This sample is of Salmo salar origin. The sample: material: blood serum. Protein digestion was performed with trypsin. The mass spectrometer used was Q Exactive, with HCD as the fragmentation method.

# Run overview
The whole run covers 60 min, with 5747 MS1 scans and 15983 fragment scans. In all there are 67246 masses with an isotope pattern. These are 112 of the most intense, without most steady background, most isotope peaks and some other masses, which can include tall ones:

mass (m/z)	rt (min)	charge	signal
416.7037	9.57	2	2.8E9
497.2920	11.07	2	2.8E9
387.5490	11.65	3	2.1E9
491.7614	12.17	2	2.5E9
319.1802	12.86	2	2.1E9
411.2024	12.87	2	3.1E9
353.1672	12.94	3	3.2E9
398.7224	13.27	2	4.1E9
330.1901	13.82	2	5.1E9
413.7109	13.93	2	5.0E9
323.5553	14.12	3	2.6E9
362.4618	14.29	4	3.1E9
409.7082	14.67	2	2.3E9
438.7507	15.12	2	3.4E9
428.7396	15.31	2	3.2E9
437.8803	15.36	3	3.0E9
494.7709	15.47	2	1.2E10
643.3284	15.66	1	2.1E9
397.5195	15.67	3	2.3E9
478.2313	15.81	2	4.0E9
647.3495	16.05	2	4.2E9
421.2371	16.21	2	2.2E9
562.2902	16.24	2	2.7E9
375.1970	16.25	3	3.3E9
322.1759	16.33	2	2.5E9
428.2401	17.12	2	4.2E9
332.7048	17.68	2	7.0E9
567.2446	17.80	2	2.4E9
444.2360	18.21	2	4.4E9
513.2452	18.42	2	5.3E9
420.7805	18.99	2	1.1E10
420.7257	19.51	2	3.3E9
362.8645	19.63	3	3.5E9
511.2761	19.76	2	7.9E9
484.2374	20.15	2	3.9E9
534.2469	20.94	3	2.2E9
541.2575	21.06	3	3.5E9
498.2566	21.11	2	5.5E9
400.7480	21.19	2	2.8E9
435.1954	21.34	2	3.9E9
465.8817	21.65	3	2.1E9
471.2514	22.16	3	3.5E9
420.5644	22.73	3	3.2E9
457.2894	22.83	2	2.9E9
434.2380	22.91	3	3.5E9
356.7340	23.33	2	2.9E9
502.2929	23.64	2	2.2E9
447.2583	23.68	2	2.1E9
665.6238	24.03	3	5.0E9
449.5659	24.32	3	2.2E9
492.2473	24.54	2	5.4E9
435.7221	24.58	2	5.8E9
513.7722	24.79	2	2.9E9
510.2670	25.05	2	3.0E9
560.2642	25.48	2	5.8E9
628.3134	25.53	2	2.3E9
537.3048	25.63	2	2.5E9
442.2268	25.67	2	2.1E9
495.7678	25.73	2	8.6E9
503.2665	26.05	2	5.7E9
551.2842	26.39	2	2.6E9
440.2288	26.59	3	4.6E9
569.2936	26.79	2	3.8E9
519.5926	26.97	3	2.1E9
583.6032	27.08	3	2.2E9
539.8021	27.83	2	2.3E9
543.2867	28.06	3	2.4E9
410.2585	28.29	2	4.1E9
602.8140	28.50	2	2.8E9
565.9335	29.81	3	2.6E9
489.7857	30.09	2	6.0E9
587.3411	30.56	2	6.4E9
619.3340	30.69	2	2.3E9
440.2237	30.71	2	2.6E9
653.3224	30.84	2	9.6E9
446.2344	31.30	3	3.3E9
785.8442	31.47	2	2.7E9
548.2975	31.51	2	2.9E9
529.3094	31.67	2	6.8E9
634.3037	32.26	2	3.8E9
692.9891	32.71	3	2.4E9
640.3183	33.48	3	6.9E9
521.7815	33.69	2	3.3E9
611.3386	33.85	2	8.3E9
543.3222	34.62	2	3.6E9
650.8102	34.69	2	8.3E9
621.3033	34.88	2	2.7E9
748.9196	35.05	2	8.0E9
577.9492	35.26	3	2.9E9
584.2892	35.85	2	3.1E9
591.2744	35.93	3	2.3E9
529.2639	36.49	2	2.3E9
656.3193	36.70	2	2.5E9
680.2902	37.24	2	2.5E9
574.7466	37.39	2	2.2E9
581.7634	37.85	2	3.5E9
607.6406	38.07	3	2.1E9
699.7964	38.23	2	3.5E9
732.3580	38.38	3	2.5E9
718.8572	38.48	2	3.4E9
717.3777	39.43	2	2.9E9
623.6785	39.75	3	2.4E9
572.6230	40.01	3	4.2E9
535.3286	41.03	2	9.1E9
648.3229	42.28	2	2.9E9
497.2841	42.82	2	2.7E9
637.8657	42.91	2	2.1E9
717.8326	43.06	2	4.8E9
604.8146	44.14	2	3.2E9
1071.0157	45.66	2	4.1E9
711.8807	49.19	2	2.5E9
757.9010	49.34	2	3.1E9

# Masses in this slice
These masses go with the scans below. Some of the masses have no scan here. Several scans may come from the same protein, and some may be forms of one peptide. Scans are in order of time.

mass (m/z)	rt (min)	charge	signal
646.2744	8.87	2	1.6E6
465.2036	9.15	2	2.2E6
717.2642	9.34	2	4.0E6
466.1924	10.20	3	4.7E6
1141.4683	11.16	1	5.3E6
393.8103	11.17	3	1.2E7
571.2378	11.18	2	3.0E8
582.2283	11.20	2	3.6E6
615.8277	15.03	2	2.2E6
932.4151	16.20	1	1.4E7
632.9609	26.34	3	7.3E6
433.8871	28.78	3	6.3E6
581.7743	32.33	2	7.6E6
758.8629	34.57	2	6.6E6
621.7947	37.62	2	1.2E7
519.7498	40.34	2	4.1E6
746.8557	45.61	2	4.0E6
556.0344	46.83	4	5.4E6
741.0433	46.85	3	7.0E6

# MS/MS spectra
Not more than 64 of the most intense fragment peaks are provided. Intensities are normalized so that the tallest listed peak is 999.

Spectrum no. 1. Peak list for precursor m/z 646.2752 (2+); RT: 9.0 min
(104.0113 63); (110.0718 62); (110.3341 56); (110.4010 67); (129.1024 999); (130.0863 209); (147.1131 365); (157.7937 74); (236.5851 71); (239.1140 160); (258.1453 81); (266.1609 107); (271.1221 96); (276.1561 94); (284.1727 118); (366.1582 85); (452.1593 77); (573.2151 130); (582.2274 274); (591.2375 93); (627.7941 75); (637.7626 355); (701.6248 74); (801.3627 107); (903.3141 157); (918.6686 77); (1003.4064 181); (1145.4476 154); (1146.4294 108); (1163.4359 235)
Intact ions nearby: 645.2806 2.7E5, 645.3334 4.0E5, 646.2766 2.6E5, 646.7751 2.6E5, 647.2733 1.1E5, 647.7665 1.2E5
Assigned peaks: 129.1024 = y1-18, 130.0863 = y1-17, 147.1131 = y1, 258.1453 = y2-18, 271.1221 = b2-18, 276.1561 = y2, 452.1593 = b8^2+, 573.2151 = b10^2+, 582.2274 = y10^2+, 637.7626 = p-17^2+, 801.3627 = y7, 903.3141 = b8, 1003.4064 = y9, 1145.4476 = b10, 1146.4294 = y10-17, 1163.4359 = y10
Rank 1: KC(+57.02)SDSTSDLEK with a sodium ion in place of a proton (+21.982 Da) (unlocalised), probability 0.90
Source protein: Serotransferrin-1 (tf1, P80426) (or a close relative)

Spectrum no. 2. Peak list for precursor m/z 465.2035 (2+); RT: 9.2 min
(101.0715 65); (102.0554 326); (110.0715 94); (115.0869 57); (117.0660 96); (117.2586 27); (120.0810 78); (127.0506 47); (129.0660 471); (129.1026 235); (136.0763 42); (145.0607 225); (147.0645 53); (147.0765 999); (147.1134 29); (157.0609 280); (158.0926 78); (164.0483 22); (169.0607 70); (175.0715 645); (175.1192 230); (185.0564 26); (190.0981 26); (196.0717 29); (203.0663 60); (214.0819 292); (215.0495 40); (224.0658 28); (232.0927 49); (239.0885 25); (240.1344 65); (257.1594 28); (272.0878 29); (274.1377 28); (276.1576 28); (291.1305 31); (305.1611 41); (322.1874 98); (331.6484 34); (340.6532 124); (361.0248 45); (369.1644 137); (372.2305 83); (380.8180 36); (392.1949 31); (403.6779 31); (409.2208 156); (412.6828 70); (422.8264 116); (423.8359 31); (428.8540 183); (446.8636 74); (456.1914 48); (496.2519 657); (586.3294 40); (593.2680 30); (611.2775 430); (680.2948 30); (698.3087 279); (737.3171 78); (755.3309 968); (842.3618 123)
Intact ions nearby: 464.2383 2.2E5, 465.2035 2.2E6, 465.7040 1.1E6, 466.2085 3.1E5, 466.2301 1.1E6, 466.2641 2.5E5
Assigned peaks: 117.0660 = int. SG-28, 120.0810 = immonium F, 127.0506 = int. SG-18, 145.0607 = int. SG, 147.0765 = a2, 157.0609 = b2-18, 158.0926 = y1-17, 175.0715 = b2, 175.1192 = y1, 185.0564 = int. SD-18, 203.0663 = int. SD, 214.0819 = b3-18, 232.0927 = b3, 305.1611 = y2-17, 322.1874 = y2, 340.6532 = y6-18^2+, 369.1644 = y7-18^2+, 392.1949 = y3-17, 409.2208 = y3, 412.6828 = y8-18^2+, 456.1914 = p-18^2+, 496.2519 = y4, 593.2680 = y5-18, 611.2775 = y5, 680.2948 = y6-18, 698.3087 = y6, 737.3171 = y7-18, 755.3309 = y7, 842.3618 = y8
Rank 1: SSGSDSSFR, probability 0.99
Source protein: Serotransferrin-1 (tf1, P80426) (or a close relative)

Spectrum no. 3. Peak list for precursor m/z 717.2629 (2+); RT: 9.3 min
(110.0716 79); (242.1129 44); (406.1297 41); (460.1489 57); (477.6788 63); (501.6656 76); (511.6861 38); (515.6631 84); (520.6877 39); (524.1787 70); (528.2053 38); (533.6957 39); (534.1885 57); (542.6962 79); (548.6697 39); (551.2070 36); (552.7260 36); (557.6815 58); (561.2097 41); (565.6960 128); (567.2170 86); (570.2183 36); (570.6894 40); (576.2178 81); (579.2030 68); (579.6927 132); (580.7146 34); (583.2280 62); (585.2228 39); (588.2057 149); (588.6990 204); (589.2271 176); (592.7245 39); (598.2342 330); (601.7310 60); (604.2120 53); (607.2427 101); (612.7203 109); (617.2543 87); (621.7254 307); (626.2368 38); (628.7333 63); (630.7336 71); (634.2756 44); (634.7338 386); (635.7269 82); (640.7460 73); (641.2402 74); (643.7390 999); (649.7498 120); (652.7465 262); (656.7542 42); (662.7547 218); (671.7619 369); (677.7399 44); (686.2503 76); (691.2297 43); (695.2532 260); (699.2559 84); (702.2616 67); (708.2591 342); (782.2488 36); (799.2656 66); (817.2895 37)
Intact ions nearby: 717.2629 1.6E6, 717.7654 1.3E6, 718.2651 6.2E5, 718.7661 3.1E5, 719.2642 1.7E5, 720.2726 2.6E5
Assigned peaks: no assignments
Rank 1: unidentified

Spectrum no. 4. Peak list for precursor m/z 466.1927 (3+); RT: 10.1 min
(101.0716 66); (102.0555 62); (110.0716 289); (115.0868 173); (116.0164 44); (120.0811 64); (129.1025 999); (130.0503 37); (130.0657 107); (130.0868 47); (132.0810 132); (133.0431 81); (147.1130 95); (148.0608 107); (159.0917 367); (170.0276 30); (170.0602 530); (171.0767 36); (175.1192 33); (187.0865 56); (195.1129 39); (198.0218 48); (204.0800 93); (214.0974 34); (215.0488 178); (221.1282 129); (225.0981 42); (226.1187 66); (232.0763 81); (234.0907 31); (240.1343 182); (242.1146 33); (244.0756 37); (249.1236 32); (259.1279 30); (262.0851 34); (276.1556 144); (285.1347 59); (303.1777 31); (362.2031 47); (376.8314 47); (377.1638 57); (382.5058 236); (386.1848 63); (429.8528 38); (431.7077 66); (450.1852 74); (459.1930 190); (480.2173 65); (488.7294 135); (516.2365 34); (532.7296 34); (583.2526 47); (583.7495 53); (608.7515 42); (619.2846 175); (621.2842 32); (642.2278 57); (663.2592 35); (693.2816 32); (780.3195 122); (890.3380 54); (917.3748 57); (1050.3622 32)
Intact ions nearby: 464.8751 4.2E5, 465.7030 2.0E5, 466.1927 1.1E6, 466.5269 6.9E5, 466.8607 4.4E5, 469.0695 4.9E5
Assigned peaks: 101.0716 = immonium Q, 102.0555 = immonium E, 110.0716 = immonium H, 120.0811 = immonium F, 130.0503 = y1-18, 130.0657 = y2-17^2+, 133.0431 = immonium C(cam), 148.0608 = y1, 204.0800 = a2, 232.0763 = b2, 259.1279 = y2-17, 276.1556 = y2, 386.1848 = int. TFH, 450.1852 = y7-18^2+, 459.1930 = y7^2+, 516.2365 = y4-17, 532.7296 = y8^2+, 583.2526 = y9^2+, 583.7495 = y9^2+ isotope, 663.2592 = y10^2+, 693.2816 = y5, 780.3195 = y6, 917.3748 = y7
Rank 1: AC(+57.02)TFHSC(+57.02)QQ(+0.98)KE, probability 0.75 or AC(+57.02)TFHSC(+57.02)Q(+0.98)QKE, probability 0.25
The site of the modification is ambiguous.
Source protein: Serotransferrin-1 (tf1, P80426) (or a close relative)

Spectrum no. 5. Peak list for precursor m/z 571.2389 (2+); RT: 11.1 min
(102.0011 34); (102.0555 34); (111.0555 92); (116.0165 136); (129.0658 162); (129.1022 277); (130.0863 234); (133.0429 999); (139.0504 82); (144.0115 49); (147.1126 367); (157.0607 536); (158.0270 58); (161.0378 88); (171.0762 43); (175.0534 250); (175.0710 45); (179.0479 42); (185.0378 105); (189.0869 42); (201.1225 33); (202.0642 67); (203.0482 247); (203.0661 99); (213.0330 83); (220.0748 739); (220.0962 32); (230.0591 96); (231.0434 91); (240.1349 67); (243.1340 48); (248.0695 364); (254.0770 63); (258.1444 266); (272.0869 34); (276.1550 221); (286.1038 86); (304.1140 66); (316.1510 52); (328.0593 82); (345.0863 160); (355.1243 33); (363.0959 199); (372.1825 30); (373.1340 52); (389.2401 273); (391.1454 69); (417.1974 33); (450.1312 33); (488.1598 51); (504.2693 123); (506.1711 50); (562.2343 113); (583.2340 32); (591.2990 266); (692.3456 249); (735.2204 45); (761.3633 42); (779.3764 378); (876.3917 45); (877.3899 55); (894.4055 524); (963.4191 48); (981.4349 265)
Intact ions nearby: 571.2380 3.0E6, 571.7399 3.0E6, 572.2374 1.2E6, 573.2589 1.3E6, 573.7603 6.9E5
Assigned peaks: 102.0555 = immonium E, 129.1022 = y1-18, 130.0863 = y1-17, 133.0429 = a1, 147.1126 = y1, 171.0762 = int. ST-18, 175.0710 = int. SD-28, 189.0869 = int. ST, 203.0661 = int. SD, 220.0748 = a2, 230.0591 = b2-18, 243.1340 = int. LE, 248.0695 = b2, 258.1444 = y2-18, 276.1550 = y2, 286.1038 = int. DST-18, 304.1140 = int. DST, 316.1510 = int. SDL, 345.0863 = b3-18, 363.0959 = b3, 389.2401 = y3, 391.1454 = int. SDST, 417.1974 = int. TSDL, 450.1312 = b4, 504.2693 = y4, 562.2343 = p-18^2+, 591.2990 = y5, 692.3456 = y6, 735.2204 = b7-18, 761.3633 = y7-18, 779.3764 = y7, 876.3917 = y8-18, 894.4055 = y8, 963.4191 = y9-18, 981.4349 = y9
Rank 1: C(+57.02)SDSTSDLEK, probability 0.99
Source protein: Serotransferrin-1 (tf1, P80426) (or a close relative)

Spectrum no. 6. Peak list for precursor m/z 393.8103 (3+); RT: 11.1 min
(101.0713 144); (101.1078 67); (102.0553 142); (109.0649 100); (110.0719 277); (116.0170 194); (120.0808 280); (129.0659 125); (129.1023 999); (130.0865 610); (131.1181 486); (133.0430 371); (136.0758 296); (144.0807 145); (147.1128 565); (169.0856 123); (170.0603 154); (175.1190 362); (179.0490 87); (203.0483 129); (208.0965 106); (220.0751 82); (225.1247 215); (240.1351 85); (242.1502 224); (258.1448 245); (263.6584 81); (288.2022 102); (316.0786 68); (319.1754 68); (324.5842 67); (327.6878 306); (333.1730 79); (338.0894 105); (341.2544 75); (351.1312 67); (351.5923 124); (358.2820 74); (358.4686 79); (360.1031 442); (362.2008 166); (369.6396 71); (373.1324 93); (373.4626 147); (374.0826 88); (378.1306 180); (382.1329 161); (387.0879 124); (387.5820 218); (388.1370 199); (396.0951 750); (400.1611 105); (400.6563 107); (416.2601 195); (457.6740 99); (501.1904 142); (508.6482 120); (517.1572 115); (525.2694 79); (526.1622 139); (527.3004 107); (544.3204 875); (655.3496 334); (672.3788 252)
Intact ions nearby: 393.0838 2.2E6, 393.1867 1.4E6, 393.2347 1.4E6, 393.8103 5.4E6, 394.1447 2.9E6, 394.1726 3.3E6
Assigned peaks: 101.1078 = immonium K, 102.0553 = immonium E, 129.1023 = y1-18, 130.0865 = y1-17, 133.0430 = a1, 147.1128 = y1, 220.0751 = a2, 258.1448 = y2-18, 388.1370 = p-17^3+, 400.1611 = y7-18^2+, 400.6563 = y7-17^2+, 457.6740 = y8-18^2+, 501.1904 = y9-18^2+
Rank 1: C(+57.02)SDSTSDLEK with a calcium ion in place of two protons (+37.947 Da); the site is not settled, probability 0.40
Source protein: Serotransferrin-1 (tf1, P80426) (or a close relative), if the peptide is right

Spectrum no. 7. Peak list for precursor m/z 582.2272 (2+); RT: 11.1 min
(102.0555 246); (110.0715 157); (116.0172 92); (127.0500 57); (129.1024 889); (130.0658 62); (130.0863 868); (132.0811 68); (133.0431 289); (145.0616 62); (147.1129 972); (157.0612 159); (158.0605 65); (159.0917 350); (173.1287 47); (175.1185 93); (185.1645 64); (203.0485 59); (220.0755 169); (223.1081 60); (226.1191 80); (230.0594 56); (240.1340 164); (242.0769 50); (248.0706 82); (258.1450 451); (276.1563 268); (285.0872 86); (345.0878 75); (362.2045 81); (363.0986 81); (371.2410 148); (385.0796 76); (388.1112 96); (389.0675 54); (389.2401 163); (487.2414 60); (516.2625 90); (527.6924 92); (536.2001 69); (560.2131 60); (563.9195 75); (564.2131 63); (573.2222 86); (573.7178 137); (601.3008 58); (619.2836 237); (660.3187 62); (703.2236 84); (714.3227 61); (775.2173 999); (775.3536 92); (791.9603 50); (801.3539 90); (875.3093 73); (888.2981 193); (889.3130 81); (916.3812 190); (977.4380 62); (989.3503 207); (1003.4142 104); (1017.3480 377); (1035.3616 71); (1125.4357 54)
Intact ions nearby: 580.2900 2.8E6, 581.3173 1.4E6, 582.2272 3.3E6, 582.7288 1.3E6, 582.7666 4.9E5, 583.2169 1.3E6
Against scan 5, this peptide measures about 21.98 Da heavier. The peaks in common include that scan's b2, b3, y1, y2 and y3. Shifted by that mass: scan 5's y6 to 714.3227, y7 to 801.3539, y8 to 916.3812, y9 to 1003.4142.
Assigned peaks: 102.0555 = immonium E, 129.1024 = y1-18, 130.0863 = y1-17, 133.0431 = a1, 147.1129 = y1, 220.0755 = a2, 230.0594 = b2-18, 248.0706 = b2, 258.1450 = y2-18, 276.1563 = y2, 345.0878 = b3-18, 363.0986 = b3, 389.2401 = y3, 573.2222 = p-18^2+, 573.7178 = p-17^2+, 714.3227 = y6, 775.2173 = b7, 801.3539 = y7, 888.2981 = b8, 916.3812 = y8, 989.3503 = a9, 1003.4142 = y9, 1017.3480 = b9
Rank 1: C(+57.02)SDSTSDLEK with a sodium ion in place of a proton (+21.982 Da); the site is not settled, probability 0.90
Source protein: Serotransferrin-1 (tf1, P80426) (or a close relative)

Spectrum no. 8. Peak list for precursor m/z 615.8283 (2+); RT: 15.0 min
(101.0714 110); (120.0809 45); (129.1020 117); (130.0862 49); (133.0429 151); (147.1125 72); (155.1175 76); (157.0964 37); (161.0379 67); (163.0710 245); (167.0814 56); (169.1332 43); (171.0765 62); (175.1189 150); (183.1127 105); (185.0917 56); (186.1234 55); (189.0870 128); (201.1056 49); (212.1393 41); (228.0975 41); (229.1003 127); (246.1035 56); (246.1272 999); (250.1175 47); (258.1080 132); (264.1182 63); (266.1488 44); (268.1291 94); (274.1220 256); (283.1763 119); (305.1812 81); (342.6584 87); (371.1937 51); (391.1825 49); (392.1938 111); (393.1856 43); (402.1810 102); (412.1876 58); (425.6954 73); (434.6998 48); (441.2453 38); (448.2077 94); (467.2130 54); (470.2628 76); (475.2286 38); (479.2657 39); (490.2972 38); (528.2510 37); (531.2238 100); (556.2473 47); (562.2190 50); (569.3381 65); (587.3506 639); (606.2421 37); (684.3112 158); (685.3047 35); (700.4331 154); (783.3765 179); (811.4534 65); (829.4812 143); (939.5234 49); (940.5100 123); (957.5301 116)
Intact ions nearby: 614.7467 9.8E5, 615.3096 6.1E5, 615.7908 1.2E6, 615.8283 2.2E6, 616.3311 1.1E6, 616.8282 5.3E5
Assigned peaks: 101.0714 = immonium Q, 129.1020 = y1-18, 130.0862 = y1-17, 133.0429 = a1, 147.1125 = y1, 246.1272 = a2, 258.1080 = int. QE, 274.1220 = b2, 283.1763 = int. PK(+57.02), 305.1812 = y3, 371.1937 = int. LQE, 402.1810 = b3, 441.2453 = int. PK(+57.02)GT, 470.2628 = y8-18^2+, 479.2657 = y8^2+, 490.2972 = y4, 531.2238 = b4, 569.3381 = y5-18, 587.3506 = y5, 700.4331 = y6, 811.4534 = y7-18, 829.4812 = y7, 939.5234 = y8-18, 940.5100 = y8-17, 957.5301 = y8
Rank 1: C(+57.02)LQEIPK(+57.02)GTK, probability 0.75
Source protein: Serotransferrin-1 (tf1, P80426) (or a close relative), if the peptide is right

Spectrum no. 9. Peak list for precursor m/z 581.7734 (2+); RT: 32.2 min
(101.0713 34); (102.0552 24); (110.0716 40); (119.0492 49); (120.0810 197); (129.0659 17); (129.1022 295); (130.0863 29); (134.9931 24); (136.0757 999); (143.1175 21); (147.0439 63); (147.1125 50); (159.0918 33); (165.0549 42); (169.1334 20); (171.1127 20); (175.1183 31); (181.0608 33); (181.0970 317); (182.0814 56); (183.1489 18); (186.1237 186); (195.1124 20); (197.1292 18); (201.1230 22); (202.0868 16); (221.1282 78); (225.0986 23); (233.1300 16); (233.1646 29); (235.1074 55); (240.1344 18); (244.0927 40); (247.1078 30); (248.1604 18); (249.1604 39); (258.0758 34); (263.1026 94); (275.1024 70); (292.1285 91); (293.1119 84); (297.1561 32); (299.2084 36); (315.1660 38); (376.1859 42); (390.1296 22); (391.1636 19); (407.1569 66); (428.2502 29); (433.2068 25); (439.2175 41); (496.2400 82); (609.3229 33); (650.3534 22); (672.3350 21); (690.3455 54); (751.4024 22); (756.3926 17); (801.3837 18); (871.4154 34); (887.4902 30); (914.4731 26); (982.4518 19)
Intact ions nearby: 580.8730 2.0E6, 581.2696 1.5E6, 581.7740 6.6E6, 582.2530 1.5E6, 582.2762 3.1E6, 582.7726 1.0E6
Assigned peaks: 101.0713 = immonium Q, 102.0552 = immonium E, 120.0810 = immonium F, 136.0757 = immonium Y, 143.1175 = int. LG-28, 171.1127 = int. LG, 182.0814 = y1, 186.1237 = int. GK, 235.1074 = int. DF-28, 244.0927 = int. QD, 263.1026 = int. DF, 275.1024 = b2-17, 292.1285 = b2, 293.1119 = y2-18, 297.1561 = int. GKE-18, 299.2084 = int. LGK, 315.1660 = int. GKE, 376.1859 = int. DFL, 390.1296 = b3-17, 391.1636 = int. QDF, 407.1569 = b3, 428.2502 = int. LGKE, 433.2068 = int. DFLG, 439.2175 = y3, 496.2400 = y4, 609.3229 = y5, 756.3926 = y6, 871.4154 = y7, 982.4518 = y8-17
Rank 1: YQDFLGKEY, probability 0.99
Source protein: Serotransferrin-1 (tf1, P80426) (or a close relative)

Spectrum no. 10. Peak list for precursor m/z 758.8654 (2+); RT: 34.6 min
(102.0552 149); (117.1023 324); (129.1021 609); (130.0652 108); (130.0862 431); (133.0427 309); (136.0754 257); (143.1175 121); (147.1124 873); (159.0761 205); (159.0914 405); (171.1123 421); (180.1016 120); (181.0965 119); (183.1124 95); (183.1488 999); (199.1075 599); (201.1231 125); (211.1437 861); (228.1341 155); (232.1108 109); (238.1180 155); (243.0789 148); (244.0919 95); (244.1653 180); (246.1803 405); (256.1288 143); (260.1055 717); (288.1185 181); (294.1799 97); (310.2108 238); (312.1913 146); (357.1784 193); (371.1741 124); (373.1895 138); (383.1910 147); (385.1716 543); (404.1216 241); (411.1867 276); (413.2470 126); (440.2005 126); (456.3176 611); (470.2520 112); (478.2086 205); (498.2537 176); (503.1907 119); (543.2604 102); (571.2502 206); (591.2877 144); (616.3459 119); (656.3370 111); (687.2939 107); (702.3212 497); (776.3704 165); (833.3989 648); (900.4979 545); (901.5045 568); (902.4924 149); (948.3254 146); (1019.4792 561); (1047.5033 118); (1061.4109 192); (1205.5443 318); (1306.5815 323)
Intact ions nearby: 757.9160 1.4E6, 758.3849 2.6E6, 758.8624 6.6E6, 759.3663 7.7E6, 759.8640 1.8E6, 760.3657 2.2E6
Assigned peaks: 102.0552 = immonium E, 129.1021 = y1-18, 130.0862 = y1-17, 133.0427 = immonium C(cam), 147.1124 = y1, 159.0761 = int. TG, 159.0914 = immonium W, 171.1123 = int. PT-28, 181.0965 = int. PT-18, 183.1488 = a2, 199.1075 = int. PT, 211.1437 = b2, 238.1180 = int. PTG-18, 246.1803 = y2, 256.1288 = int. PTG, 288.1185 = int. TGE, 294.1799 = b3-18, 310.2108 = int. PLV, 312.1913 = b3, 371.1741 = int. C(+57.02)PL, 385.1716 = int. PTGE, 456.3176 = y4, 498.2537 = b5, 571.2502 = int. PTGEW, 616.3459 = y5, 702.3212 = y12^2+, 776.3704 = y6, 833.3989 = y7, 1019.4792 = y8, 1061.4109 = b9, 1205.5443 = y10, 1306.5815 = y11
Rank 1: LPTGEWGC(+57.02)C(+57.02)PLVK, probability 0.99
Source protein: Progranulin isoform X1 (LOC106579032, A0A1S3NEV7)

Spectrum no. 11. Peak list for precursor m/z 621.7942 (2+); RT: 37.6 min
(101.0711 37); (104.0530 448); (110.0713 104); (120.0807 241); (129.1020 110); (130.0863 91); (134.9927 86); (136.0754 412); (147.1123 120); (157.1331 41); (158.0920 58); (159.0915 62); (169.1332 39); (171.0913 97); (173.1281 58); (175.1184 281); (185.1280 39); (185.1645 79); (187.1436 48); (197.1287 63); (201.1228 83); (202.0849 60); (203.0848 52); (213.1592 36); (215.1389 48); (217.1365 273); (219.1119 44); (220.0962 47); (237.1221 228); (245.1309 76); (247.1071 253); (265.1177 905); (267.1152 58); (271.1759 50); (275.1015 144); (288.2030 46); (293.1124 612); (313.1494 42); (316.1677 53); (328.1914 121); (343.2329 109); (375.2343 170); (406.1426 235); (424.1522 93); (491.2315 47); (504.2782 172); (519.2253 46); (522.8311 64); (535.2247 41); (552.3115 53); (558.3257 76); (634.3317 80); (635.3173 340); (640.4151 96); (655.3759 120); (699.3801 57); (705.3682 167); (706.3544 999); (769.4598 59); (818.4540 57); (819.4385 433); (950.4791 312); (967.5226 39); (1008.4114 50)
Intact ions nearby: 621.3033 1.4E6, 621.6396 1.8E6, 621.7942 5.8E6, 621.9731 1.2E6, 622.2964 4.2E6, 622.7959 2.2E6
Assigned peaks: 104.0530 = immonium M, 136.0754 = immonium Y, 157.1331 = int. IA-28, 158.0920 = y1-17, 173.1281 = int. SL-28, 175.1184 = y1, 185.1280 = int. IA, 201.1228 = int. SL, 203.0848 = int. AM, 217.1365 = int. MI-28, 245.1309 = int. MI, 265.1177 = a2, 271.1759 = y2-17, 275.1015 = b2-18, 288.2030 = y2, 293.1124 = b2, 316.1677 = int. MIA, 375.2343 = y3, 406.1426 = b3-18, 424.1522 = b3, 504.2782 = y4, 519.2253 = b4-18, 635.3173 = y5, 706.3544 = y6, 819.4385 = y7, 950.4791 = y8
Rank 1: EYMIAMQ(+0.98)SLR, probability 0.99
Source protein: Serotransferrin-1 (tf1, P80426) (or a close relative)

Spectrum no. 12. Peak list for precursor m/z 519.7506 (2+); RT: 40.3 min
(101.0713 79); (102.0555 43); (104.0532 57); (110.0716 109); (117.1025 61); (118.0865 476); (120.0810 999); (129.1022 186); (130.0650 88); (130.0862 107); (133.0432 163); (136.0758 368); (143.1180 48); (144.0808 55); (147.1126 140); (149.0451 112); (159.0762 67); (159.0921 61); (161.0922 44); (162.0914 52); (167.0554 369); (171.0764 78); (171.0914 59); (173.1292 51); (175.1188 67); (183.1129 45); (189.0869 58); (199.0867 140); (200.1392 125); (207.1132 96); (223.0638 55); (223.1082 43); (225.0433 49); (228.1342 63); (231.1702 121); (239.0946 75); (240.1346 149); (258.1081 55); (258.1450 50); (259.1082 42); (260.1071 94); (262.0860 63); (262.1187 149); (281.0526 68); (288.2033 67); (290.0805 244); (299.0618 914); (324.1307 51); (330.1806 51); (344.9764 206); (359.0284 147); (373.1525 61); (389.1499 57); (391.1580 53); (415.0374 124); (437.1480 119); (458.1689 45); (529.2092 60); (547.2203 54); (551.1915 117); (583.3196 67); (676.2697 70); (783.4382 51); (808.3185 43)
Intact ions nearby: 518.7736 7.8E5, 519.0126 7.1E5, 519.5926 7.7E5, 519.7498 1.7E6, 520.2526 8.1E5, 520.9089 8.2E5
Assigned peaks: 102.0555 = immonium E, 118.0865 = y1, 120.0810 = immonium F, 133.0432 = immonium C(cam), 159.0762 = b2, 231.1702 = y2, 240.1346 = b3-18, 258.1450 = b3, 373.1525 = int. EFN-18, 389.1499 = int. VC(+57.02)E, 391.1580 = int. EFN, 437.1480 = int. C(+57.02)EF, 529.2092 = b5-18, 547.2203 = b5, 551.1915 = int. C(+57.02)EFN, 676.2697 = b6-18
Rank 1: ASVC(+57.02)EFNIV, probability 0.99
Source protein: Tetranectin (TETN, B5XCV4)

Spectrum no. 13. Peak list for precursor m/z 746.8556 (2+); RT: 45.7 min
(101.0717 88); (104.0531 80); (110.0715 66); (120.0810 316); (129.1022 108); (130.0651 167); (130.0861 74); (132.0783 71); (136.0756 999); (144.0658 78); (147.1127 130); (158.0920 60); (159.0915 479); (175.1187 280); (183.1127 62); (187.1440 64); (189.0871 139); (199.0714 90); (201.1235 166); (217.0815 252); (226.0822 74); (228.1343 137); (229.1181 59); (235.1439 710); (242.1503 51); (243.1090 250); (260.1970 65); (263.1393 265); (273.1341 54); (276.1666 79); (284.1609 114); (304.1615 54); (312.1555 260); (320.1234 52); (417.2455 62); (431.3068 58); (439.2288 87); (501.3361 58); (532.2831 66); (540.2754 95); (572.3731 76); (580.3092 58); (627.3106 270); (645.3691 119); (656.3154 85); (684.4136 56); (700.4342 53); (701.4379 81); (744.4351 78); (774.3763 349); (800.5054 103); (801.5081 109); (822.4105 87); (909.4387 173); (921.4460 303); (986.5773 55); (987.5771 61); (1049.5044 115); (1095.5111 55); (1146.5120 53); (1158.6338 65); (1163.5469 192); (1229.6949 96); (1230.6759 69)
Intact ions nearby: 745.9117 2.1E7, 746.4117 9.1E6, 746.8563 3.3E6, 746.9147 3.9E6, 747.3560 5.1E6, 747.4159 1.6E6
Assigned peaks: 101.0717 = immonium Q, 120.0810 = immonium F, 136.0756 = immonium Y, 158.0920 = y1-17, 175.1187 = y1, 189.0871 = a2, 199.0714 = b2-18, 217.0815 = b2, 228.1343 = int. IN, 243.1090 = int. NQ, 276.1666 = y2, 312.1555 = b3-18, 439.2288 = y3, 540.2754 = y4, 627.3106 = y5, 774.3763 = y6, 921.4460 = y7, 1049.5044 = y8, 1146.5120 = y9-17, 1163.5469 = y9
Rank 1: DTINQFFSTYTR, probability 0.99
Source protein: Serpin peptidase inhibitor, clade A (Alpha-1 antiproteinase, antitrypsin), member 10a (serpina10a, A0A1S3MC75)
Probably mixed in: FGDANNAIDLNWSNQYLER, charge 3, m/z 747.35; its peaks: 304.1615 = y2, 320.1234 = b3, 417.2455 = y3, 580.3092 = y4, 822.4105 = y6, 909.4387 = y7

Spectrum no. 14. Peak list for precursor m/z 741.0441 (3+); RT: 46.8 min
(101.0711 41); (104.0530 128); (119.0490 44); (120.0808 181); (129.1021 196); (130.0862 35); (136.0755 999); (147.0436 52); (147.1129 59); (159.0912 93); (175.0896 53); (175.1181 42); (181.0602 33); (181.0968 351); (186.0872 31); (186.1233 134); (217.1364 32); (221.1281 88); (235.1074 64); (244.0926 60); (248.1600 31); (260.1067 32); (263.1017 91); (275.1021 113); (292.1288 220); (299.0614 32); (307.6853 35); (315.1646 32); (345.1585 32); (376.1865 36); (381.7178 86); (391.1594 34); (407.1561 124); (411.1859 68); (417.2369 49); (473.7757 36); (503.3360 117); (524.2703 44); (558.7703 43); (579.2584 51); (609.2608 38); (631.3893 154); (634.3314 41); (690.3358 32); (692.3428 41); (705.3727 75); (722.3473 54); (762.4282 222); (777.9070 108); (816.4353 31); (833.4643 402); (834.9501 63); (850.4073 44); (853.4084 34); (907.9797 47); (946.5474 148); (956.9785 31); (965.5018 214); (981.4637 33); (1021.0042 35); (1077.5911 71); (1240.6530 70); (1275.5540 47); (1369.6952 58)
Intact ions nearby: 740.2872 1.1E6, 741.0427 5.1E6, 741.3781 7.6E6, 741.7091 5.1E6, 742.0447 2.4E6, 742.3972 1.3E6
Compared with scan 9, the neutral mass is about 1058.58 Da heavier. Shared peaks include that scan's b2 and b3. Shifted by that mass: scan 9's y1 to 1240.6530 (y10 here).
Assigned peaks: 101.0711 = immonium Q, 104.0530 = immonium M, 120.0808 = immonium F, 129.1021 = y1-18, 130.0862 = y1-17, 136.0755 = immonium Y, 147.1129 = y1, 186.1233 = int. GK, 235.1074 = int. DF-28, 244.0926 = int. QD, 260.1067 = int. MQ, 263.1017 = int. DF, 275.1021 = b2-17, 292.1288 = b2, 307.6853 = y5-17^2+, 315.1646 = int. GKE, 376.1865 = int. DFL, 381.7178 = y6^2+, 391.1594 = int. QDF, 407.1561 = b3, 417.2369 = y7^2+, 473.7757 = y8^2+, 631.3893 = y5, 762.4282 = y6, 777.9070 = y13^2+, 816.4353 = y7-17, 833.4643 = y7, 907.9797 = y15^2+, 946.5474 = y8, 956.9785 = y16-17^2+, 965.5018 = y16^2+, 981.4637 = b8, 1077.5911 = y9, 1240.6530 = y10, 1369.6952 = y11
Rank 1: YQDFLGKEYMIAMQSLRK, probability 0.99
Source protein: Serotransferrin-1 (tf1, P80426) (or a close relative)

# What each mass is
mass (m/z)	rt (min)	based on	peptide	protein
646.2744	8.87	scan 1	KC(+57.02)SDSTSDLEK, carrying a sodium ion in place of a proton (+21.982 Da) at an undetermined site	tf1 (or a close relative)
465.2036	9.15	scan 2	SSGSDSSFR	tf1 (or a close relative)
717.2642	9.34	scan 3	not assigned	-
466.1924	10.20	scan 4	AC(+57.02)TFHSC(+57.02)QQ(+0.98)KE (site uncertain)	tf1 (or a close relative)
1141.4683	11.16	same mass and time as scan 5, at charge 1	C(+57.02)SDSTSDLEK	tf1 (or a close relative)
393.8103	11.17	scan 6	C(+57.02)SDSTSDLEK, carrying a calcium ion in place of two protons (+37.947 Da) at an undetermined site (only a guess)	tf1 (or a close relative), if the peptide is right
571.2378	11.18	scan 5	C(+57.02)SDSTSDLEK	tf1 (or a close relative)
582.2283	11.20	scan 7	C(+57.02)SDSTSDLEK with a sodium ion in place of a proton (+21.982 Da); the site is not settled	tf1 (or a close relative)
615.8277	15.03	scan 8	C(+57.02)LQEIPK(+57.02)GTK (uncertain)	tf1 (or a close relative), if the peptide is right
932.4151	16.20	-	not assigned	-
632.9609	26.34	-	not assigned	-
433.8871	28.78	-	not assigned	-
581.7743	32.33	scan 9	YQDFLGKEY	tf1 (or a close relative)
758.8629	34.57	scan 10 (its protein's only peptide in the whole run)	LPTGEWGC(+57.02)C(+57.02)PLVK	Progranulin isoform X1 (A0A1S3NEV7) (rests on one peptide)
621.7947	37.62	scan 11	EYMIAMQ(+0.98)SLR	tf1 (or a close relative)
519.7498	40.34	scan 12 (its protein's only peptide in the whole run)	ASVC(+57.02)EFNIV	TETN (rests on one peptide)
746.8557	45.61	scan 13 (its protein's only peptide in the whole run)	DTINQFFSTYTR	serpina10a (rests on one peptide)
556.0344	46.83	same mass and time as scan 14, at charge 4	YQDFLGKEYMIAMQSLRK	tf1 (or a close relative)
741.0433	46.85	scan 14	YQDFLGKEYMIAMQSLRK	tf1 (or a close relative)

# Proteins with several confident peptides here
- Scans 1, 2, 4, 5, 7, 9, 11 and 14: 7 peptides of Serotransferrin-1 (tf1, P80426). These scans cover residues 616-624 and 652-690 of its 690 residues. Each could also come from a close relative. Scans 6 and 8 may belong here too.